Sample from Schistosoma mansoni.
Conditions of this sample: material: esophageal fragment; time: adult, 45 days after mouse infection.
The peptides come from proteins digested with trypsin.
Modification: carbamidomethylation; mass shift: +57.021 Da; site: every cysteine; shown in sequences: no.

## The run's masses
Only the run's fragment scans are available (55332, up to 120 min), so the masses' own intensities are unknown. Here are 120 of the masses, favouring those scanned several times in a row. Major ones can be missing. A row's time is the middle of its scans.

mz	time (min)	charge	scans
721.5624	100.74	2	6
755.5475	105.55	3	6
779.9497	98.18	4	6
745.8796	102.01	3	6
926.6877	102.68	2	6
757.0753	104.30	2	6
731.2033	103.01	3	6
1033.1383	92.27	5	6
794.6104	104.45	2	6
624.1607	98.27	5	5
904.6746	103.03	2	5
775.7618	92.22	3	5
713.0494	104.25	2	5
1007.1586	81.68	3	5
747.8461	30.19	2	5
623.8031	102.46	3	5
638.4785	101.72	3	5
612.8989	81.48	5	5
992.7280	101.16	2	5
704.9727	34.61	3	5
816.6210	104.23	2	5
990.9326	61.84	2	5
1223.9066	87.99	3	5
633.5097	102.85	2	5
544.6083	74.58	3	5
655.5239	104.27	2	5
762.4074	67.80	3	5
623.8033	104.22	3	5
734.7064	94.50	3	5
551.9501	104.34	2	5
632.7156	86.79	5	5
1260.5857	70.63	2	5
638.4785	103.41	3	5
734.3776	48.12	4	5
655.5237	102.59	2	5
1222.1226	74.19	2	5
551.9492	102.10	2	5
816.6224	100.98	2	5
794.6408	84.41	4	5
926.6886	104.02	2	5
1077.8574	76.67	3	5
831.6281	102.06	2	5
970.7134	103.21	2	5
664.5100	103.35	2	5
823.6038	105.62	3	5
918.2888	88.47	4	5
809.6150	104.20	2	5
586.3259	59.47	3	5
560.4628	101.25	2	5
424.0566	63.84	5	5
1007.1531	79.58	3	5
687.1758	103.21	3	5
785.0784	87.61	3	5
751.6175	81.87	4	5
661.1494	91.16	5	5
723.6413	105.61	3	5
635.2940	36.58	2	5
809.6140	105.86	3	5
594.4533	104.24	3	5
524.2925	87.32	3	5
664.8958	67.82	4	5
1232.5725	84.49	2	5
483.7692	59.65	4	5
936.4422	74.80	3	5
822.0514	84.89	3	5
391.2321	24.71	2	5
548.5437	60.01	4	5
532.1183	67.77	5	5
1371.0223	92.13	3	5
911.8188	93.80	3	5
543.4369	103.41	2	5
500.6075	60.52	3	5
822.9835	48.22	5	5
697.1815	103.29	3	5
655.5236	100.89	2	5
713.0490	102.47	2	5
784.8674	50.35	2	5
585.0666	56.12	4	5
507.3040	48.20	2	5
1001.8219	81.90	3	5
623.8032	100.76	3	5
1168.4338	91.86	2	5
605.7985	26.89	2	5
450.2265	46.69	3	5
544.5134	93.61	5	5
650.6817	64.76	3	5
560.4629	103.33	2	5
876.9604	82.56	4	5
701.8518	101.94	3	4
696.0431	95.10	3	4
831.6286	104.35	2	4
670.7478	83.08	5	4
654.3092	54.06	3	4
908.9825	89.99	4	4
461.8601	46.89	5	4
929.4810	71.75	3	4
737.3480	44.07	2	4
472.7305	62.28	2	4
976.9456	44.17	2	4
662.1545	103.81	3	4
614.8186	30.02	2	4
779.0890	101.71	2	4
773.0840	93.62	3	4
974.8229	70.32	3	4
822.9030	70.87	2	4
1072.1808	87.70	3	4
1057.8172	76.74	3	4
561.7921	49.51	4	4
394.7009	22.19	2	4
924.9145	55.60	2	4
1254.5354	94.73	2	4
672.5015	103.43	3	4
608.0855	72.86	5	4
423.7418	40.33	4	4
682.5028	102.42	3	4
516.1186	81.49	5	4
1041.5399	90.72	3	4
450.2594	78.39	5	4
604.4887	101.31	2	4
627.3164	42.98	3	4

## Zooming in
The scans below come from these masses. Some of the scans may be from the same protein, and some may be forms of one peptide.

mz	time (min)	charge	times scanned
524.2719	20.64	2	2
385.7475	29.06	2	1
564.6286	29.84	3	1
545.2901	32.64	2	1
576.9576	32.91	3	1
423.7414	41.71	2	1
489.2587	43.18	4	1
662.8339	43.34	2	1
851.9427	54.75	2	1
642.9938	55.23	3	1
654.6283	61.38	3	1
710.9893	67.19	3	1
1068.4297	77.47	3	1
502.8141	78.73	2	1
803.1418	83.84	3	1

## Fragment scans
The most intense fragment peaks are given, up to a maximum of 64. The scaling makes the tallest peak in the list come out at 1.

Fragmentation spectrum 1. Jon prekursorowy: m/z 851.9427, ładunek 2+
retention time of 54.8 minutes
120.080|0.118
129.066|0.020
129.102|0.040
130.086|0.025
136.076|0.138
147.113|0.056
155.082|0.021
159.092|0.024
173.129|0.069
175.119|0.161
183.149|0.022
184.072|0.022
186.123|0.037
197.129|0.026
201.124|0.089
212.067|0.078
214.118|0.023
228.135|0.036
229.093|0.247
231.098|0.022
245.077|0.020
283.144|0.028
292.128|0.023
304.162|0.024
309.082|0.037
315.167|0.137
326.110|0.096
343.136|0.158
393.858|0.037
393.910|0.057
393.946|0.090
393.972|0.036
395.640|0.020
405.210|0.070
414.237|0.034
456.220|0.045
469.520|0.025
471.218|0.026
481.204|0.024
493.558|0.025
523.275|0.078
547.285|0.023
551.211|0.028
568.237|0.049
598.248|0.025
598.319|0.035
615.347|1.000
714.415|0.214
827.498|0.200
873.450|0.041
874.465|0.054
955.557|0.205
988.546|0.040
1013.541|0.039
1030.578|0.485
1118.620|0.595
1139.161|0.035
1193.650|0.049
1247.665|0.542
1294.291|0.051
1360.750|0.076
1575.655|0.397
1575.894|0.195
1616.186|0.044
Assigned peaks: 175.119: y1, 304.162: y2, 405.210: y3, 615.347: y5, 714.415: y6, 827.498: y7, 955.557: y8, 1118.620: y9, 1247.665: y10, 1360.750: y11, 229.093: b2, 343.136: b3, 456.220: b4, 598.319: y5-17, 212.067: b2-17, 326.110: b3-17, 568.237: b5-17, 197.129: int(VP), 228.135: int(NL), 231.098: int(TE), 292.128: int(YQ), 471.218: int(NNLE), 136.076: imm(Y)
Matches:
1. NNNLEYQLVPITER - 0.99
From: Alpha-mannosidase (A0A3Q0KLW3)

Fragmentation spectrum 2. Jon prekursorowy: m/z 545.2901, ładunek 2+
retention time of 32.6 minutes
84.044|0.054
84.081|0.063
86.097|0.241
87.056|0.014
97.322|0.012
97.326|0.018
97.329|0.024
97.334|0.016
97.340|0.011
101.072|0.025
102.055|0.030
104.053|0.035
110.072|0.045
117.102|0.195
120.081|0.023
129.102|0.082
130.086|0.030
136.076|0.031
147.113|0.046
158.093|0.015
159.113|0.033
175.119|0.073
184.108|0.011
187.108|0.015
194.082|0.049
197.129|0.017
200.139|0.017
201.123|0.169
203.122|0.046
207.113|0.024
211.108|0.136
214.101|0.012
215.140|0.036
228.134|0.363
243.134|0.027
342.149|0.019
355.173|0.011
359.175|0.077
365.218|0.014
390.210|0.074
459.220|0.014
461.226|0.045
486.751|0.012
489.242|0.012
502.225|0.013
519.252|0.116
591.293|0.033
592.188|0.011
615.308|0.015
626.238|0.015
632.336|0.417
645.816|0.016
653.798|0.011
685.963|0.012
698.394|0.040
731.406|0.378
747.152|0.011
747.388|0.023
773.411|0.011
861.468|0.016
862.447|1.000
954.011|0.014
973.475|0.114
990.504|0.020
Assigned peaks: 175.119: y1, 390.210: y3, 519.252: y4, 632.336: y5, 731.406: y6, 862.447: y7, 990.504: y8, 228.134: b2, 359.175: b3, 158.093: y1-17, 502.225: y4-17, 615.308: y5-17, 973.475: y8-17, 486.751: y8-18^2+, 211.108: b2-17, 342.149: b3-17, 200.139: a2, 215.140: int(IE-28), 243.134: int(IE), 84.044: imm(E-18), 86.097: imm(L/I), 101.072: imm(Q), 102.055: imm(E), 104.053: imm(M)
Matches:
1. VQMVIEQSR - 0.99
From: Putative liquid facets (A0A3Q0KE09)

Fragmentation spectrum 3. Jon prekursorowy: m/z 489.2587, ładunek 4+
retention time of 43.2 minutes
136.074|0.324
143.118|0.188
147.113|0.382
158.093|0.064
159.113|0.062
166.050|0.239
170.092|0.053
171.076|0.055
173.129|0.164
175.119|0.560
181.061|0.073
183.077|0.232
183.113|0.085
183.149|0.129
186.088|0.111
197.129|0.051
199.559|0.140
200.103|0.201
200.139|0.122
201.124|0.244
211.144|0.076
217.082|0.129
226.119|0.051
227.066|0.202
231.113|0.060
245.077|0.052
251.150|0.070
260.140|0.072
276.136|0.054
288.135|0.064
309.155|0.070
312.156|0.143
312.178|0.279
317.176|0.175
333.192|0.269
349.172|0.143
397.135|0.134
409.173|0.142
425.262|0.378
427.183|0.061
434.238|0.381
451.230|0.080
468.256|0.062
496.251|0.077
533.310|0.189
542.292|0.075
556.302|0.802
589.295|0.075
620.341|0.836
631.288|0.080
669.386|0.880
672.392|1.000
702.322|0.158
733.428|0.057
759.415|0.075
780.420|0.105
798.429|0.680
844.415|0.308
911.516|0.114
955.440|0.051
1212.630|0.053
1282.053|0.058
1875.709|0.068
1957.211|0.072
Assigned peaks: 175.119: y1, 312.178: y2, 425.262: y3, 556.302: y4, 669.386: y5, 798.429: y6, 911.516: y7, 200.103: b2, 158.093: y1-17, 780.420: y6-18, 183.077: b2-17
Matches:
1. AQGGTSLKDGQIELMLHR - 0.90
From: Alpha-mannosidase (A0A3Q0KLW3)
Probably mixed in: EDISVTWK (2+, m/z 489.25): 147.113: y1, 245.077: b2, 333.192: y2, 434.238: y3, 533.310: y4, 620.341: y5, 733.428: y6

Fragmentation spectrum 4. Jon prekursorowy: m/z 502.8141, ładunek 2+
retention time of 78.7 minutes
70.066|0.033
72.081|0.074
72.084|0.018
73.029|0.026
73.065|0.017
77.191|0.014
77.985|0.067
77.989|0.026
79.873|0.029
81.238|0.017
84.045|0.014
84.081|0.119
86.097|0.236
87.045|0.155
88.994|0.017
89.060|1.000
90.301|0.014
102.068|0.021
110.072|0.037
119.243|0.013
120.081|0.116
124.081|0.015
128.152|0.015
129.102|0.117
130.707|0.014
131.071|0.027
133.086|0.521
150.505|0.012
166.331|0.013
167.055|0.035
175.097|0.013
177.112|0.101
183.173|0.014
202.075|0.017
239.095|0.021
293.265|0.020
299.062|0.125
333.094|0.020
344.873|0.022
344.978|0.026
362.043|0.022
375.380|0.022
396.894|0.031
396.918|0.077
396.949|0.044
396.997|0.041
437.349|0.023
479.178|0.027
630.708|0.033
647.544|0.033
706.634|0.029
Assigned peaks: none made
Matches: unknown

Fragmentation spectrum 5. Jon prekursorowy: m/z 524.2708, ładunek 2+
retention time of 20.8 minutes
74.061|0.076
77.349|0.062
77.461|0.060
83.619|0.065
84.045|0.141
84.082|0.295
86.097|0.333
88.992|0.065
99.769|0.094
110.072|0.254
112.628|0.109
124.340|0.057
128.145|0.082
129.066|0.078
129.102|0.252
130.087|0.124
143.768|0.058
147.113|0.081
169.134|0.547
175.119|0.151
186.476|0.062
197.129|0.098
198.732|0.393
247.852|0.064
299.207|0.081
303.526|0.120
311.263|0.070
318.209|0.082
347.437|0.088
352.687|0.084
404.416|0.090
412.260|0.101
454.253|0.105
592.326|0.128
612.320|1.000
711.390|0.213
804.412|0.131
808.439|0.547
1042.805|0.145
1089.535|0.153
Assigned peaks: 175.119: y1, 454.253: y4, 612.320: y6, 711.390: y7, 808.439: y8, 84.045: a1, 110.072: imm(H)
Matches:
1. (pyro)-QQPVSAAHAR - 0.99
From: Putative microtubule associated protein xmap215 (A0A3Q0KG40)

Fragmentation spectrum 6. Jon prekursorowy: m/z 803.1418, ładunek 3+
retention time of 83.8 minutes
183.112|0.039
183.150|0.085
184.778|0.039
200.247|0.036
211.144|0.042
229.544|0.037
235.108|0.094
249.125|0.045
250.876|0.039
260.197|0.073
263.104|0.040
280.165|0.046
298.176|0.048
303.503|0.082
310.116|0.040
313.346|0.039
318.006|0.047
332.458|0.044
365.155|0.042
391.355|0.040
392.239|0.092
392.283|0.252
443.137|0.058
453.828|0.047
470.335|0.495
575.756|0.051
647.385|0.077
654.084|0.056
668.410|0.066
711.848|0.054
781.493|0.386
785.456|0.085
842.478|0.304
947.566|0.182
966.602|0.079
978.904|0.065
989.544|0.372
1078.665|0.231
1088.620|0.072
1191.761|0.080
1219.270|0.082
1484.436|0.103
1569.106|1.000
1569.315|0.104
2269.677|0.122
Assigned peaks: 260.197: y2, 470.335: y4, 785.456: y6, 842.478: y7, 989.544: y8, 1088.620: y9, 668.410: b6, 781.493: b7, 1078.665: b10, 947.566: b9-18, 183.150: int(LP-28), 211.144: int(LP), 280.165: int(LPS-18), 298.176: int(LPS)
Matches:
1. KQAQIVLPSLIQVFGWEPILK - 0.99
From: Putative microtubule associated protein xmap215 (A0A3Q0KG40)

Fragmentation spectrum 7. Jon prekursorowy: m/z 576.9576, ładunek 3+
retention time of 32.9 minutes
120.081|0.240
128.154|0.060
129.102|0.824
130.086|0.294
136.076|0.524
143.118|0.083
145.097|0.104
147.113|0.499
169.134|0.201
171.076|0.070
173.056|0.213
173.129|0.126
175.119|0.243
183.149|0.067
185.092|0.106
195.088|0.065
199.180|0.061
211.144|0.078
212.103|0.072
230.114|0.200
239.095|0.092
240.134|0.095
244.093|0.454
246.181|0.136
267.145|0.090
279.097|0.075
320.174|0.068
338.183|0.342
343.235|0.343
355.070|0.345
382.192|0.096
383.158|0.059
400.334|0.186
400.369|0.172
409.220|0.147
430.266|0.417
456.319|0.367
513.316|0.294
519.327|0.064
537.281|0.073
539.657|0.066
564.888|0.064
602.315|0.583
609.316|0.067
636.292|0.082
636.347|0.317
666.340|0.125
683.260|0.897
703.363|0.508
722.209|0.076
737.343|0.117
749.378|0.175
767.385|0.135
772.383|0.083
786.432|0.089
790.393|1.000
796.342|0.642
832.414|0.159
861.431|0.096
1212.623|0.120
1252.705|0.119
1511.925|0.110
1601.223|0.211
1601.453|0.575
Assigned peaks: 147.113: y1, 246.181: y2, 343.235: y3, 430.266: y4, 602.315: y6, 703.363: y7, 790.393: y8, 861.431: y9, 382.192: b3, 609.316: b6, 666.340: b7, 767.385: b8, 129.102: y1-18, 130.086: y1-17, 772.383: y8-18, 749.378: b8-18
Matches:
1. LMHGGLGTTASTGDSPVK - 0.99
From: Putative liquid facets (A0A3Q0KE09)

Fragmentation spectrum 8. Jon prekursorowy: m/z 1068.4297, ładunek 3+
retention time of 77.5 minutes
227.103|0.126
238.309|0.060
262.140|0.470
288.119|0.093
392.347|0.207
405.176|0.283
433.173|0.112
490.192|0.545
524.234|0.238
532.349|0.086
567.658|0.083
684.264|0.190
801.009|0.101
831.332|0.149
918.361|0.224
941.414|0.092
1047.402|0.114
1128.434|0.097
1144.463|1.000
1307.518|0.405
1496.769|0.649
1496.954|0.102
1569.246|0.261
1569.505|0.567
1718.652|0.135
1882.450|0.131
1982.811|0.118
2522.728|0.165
Assigned peaks: 262.140: y2, 524.234: y4, 684.264: y5, 831.332: y6, 918.361: y7, 1047.402: y8, 1144.463: y9, 1307.518: y10, 288.119: b3, 433.173: b4-18, 490.192: b5-18, 227.103: int(PE)
Matches:
1. ETGYGLFTSMFHDSYCYPESFCFDDK - 0.90
From: Alpha-mannosidase (A0A3Q0KLW3)

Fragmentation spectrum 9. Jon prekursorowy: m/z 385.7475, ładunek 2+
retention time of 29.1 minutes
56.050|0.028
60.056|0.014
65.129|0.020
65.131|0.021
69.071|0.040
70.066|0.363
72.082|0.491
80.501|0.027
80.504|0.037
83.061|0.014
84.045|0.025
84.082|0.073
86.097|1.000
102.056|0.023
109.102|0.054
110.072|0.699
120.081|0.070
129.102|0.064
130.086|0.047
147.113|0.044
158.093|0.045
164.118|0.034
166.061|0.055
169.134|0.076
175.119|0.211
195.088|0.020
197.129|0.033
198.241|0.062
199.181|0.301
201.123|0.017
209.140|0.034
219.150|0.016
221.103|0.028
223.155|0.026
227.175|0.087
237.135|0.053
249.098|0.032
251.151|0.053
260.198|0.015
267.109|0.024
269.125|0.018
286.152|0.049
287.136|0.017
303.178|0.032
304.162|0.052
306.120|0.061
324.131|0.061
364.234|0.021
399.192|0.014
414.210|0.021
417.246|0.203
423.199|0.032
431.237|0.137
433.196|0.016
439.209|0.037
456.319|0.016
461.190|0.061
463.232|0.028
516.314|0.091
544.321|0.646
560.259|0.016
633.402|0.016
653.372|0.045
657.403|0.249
Assigned peaks: none made
Matches: unassigned
Part of the spectrum fits: VHGEHPVEHVIER (4+, m/z 385.20): 175.119: y1, 237.135: b2, 304.162: y2, 417.246: y3, 423.199: b4, 516.314: y4, 560.259: b5, 653.372: y5

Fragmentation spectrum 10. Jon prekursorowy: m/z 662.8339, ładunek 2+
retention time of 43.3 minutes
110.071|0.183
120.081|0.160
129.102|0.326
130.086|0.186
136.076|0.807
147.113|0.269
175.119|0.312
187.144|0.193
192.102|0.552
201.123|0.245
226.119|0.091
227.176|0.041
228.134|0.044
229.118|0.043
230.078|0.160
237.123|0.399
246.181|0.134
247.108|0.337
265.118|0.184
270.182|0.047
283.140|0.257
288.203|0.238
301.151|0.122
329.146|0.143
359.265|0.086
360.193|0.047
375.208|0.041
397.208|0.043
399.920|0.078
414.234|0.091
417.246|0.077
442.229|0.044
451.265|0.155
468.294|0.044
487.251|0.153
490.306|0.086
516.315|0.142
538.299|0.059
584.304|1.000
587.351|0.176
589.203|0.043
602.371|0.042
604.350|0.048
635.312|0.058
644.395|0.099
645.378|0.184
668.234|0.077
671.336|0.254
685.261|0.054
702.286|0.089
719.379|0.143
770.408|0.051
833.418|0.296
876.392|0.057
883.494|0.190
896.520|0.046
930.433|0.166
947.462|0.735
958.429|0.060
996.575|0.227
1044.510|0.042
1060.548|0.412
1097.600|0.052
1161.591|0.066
Assigned peaks: 147.113: y1, 246.181: y2, 359.265: y3, 490.306: y4, 604.350: y5, 719.379: y6, 360.193: y6^2+, 833.418: y7, 947.462: y8, 1060.548: y9, 1161.591: y10, 265.118: b2, 129.102: y1-18, 130.086: y1-17, 930.433: y8-17, 247.108: b2-18, 237.123: a2, 136.076: imm(Y)
Matches:
1. YTLNNDNMLVK - 0.99
From: Alpha-mannosidase (A0A3Q0KLW3)

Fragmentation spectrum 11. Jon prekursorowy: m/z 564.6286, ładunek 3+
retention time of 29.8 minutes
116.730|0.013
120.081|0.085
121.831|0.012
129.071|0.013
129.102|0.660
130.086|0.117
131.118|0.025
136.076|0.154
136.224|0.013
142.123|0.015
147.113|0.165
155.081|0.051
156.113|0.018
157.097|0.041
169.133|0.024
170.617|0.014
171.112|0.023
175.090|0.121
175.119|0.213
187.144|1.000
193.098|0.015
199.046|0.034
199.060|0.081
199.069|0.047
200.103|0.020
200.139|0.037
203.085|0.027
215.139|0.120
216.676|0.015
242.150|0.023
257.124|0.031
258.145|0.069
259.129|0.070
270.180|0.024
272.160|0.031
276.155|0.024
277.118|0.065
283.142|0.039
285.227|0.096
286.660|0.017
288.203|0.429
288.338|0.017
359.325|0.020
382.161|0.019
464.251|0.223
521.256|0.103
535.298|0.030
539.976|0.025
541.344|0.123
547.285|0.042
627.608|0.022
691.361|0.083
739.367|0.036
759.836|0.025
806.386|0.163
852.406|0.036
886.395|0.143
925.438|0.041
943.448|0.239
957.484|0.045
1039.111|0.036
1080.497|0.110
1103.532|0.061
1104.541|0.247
Assigned peaks: 147.113: y1, 276.155: y2, 521.256: y5, 691.361: y7, 806.386: y8, 943.448: y9, 1080.497: y10, 739.367: y14^2+, 215.139: b2, 272.160: b3, 129.102: y1-18, 130.086: y1-17, 258.145: y2-18, 259.129: y2-17, 925.438: y9-18, 187.144: a2, 270.180: int(LGV)
Matches:
1. TLGVLQHHDAVSGTEK - 0.99
From: Alpha-mannosidase (A0A3Q0KLW3)

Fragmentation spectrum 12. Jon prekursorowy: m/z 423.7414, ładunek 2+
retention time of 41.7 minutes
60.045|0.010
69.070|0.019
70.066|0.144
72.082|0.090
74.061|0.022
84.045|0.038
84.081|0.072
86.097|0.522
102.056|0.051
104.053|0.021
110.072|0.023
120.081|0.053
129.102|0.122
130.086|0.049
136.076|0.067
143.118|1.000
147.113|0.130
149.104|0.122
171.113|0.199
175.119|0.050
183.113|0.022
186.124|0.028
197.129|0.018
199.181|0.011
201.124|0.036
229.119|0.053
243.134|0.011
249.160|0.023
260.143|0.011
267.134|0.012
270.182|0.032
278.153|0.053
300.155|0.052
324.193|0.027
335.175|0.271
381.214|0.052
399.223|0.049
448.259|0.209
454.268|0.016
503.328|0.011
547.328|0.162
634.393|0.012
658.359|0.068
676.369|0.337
Assigned peaks: 147.113: y1, 278.153: y2, 335.175: y3, 448.259: y4, 547.328: y5, 676.369: y6, 171.113: b2, 300.155: b3, 399.223: b4, 129.102: y1-18, 130.086: y1-17, 260.143: y2-18, 658.359: y6-18, 381.214: b4-18, 143.118: a2, 201.124: int(EV-28), 229.119: int(EV), 243.134: int(IE), 270.182: int(VIG), 72.082: imm(V), 84.045: imm(E-18), 84.081: imm(K-17), 86.097: imm(L/I), 102.056: imm(E), 104.053: imm(M)
Matches:
1. GIEVIGMK - 0.99
From: Alpha-mannosidase (A0A3Q0KLW3)

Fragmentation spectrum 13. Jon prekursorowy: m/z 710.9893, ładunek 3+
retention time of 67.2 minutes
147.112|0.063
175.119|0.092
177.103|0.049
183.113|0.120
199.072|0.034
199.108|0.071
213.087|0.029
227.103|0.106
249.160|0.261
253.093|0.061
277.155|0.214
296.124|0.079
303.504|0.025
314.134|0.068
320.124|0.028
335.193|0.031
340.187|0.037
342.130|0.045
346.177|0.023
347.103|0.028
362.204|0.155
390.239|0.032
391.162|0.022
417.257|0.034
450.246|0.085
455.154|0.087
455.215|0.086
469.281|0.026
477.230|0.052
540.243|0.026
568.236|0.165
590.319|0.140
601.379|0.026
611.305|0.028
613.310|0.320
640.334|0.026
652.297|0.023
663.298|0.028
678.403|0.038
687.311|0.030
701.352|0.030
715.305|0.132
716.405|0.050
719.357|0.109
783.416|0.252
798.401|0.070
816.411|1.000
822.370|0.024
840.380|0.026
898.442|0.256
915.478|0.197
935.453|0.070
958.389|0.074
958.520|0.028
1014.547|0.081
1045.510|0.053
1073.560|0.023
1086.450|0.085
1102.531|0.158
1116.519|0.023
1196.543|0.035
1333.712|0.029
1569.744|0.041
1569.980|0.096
Assigned peaks: 175.119: y1, 450.246: y3, 613.310: y4, 783.416: y6, 898.442: y7, 1045.510: y8, 1102.531: y9, 253.093: b2, 455.154: b4, 568.236: b5, 715.305: b6, 958.389: b8, 1086.450: b10, 540.243: a5, 687.311: a6, 320.124: int(GFD), 391.162: int(FQD)
Matches:
1. DHSDLFQDAGFDAVYFQR - 0.99
From: Alpha-mannosidase (A0A3Q0KLW3)
Probably mixed in: LYIYSPDTYVVPELDGSAK (3+, m/z 710.69): 147.112: y1, 277.155: b2, 362.204: y4, 390.239: b3, 477.230: y5, 590.319: y6, 640.334: b5, 719.357: y7, 816.411: y8, 915.478: y9, 1014.547: y10, 1116.519: b9

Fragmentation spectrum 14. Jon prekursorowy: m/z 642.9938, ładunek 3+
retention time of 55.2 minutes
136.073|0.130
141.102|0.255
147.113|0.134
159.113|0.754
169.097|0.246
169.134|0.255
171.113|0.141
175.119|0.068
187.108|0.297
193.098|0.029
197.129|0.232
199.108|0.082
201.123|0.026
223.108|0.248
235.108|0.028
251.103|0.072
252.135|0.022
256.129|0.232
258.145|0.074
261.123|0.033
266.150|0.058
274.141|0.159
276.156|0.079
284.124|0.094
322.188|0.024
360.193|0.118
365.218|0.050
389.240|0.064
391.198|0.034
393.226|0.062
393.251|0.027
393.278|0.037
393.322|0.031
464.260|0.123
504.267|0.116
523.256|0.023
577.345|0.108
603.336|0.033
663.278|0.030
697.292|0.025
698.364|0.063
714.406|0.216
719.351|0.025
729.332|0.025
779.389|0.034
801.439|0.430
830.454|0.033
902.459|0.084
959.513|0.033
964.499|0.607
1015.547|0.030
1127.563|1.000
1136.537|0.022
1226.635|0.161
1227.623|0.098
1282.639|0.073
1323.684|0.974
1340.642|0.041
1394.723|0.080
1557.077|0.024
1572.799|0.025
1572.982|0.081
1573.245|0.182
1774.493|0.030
Assigned peaks: 147.113: y1, 276.156: y2, 389.240: y3, 504.267: y4, 603.336: y5, 830.454: y7, 1394.723: y12, 199.108: b2, 258.145: y2-18, 252.135: b3-18, 171.113: a2
Matches:
1. TPADFLGEHQNLVDLEK selected as M+1 - 0.70
2. TPADFLGEHQ(deam)NLVDLEK - 0.15
3. TPADFLGEHQN(deam)LVDLEK - 0.05
From: Putative liquid facets (A0A3Q0KE09)

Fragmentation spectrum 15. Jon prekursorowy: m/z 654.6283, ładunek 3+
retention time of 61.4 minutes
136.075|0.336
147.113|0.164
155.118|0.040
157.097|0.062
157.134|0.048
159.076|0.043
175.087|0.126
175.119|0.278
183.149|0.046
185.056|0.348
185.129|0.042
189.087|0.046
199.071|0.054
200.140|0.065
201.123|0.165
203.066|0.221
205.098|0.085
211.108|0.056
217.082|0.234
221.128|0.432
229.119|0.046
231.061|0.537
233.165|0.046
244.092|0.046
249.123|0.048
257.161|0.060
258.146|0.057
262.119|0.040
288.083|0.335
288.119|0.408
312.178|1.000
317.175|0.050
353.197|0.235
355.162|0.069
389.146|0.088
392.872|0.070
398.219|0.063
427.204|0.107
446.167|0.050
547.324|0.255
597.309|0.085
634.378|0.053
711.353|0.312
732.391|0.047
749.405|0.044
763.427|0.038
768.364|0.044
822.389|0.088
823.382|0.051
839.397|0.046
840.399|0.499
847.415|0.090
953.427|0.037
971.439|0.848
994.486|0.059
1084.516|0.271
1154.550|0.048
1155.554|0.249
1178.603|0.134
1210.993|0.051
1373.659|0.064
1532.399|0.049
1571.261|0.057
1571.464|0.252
Assigned peaks: 175.119: y1, 312.178: y2, 427.204: y3, 597.309: y5, 711.353: y6, 840.399: y7, 971.439: y8, 1084.516: y9, 1155.554: y10, 231.061: b2, 288.083: b3, 205.098: y3-18^2+, 822.389: y7-18, 953.427: y8-18, 203.066: a2, 157.097: int(GV), 157.134: int(AL-28), 185.129: int(AL), 189.087: int(SE-28), 199.071: int(SE-18), 201.123: int(LD-28), 217.082: int(SE), 229.119: int(LD), 244.092: int(EN), 262.119: int(GFG), 288.119: int(SEA)
Matches:
1. DDGFGVSEALMENGLDHR - 0.99
From: Alpha-mannosidase (A0A3Q0KLW3)

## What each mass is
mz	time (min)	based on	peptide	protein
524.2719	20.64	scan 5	(pyro)-QQPVSAAHAR	Putative microtubule associated protein xmap215 (A0A3Q0KG40)
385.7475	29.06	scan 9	unknown	-
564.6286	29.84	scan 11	TLGVLQHHDAVSGTEK	Alpha-mannosidase (A0A3Q0KLW3)
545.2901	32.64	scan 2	VQMVIEQSR	Putative liquid facets (A0A3Q0KE09)
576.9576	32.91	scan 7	LMHGGLGTTASTGDSPVK	Putative liquid facets (A0A3Q0KE09)
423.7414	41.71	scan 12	GIEVIGMK	Alpha-mannosidase (A0A3Q0KLW3)
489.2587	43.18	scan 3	AQGGTSLKDGQIELMLHR	Alpha-mannosidase (A0A3Q0KLW3)
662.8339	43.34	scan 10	YTLNNDNMLVK	Alpha-mannosidase (A0A3Q0KLW3)
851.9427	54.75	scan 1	NNNLEYQLVPITER	Alpha-mannosidase (A0A3Q0KLW3)
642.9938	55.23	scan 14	TPADFLGEHQNLVDLEK selected as M+1 (uncertain)	Putative liquid facets (A0A3Q0KE09)
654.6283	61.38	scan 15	DDGFGVSEALMENGLDHR	Alpha-mannosidase (A0A3Q0KLW3)
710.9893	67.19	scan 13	DHSDLFQDAGFDAVYFQR	Alpha-mannosidase (A0A3Q0KLW3)
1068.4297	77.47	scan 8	ETGYGLFTSMFHDSYCYPESFCFDDK	Alpha-mannosidase (A0A3Q0KLW3)
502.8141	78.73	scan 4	unknown	-
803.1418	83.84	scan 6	KQAQIVLPSLIQVFGWEPILK	Putative microtubule associated protein xmap215 (A0A3Q0KG40)

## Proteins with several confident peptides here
- Scans 1, 3, 8, 10, 11, 12, 13 and 15: 8 peptides of Alpha-mannosidase (A0A3Q0KLW3). These scans cover residues 202-219, 246-271, 447-462, 599-612, 824-834, 913-930, 935-952 and 1068-1075 of its 1159 residues.
- Scans 2, 7 and 14: 3 peptides of Putative liquid facets (A0A3Q0KE09). These scans cover residues 150-167, 249-257 and 464-480 of its 594 residues.
- Scans 5 and 6: 2 peptides of Putative microtubule associated protein xmap215 (A0A3Q0KG40). These scans cover residues 1056-1076 and 1493-1502 of its 2051 residues.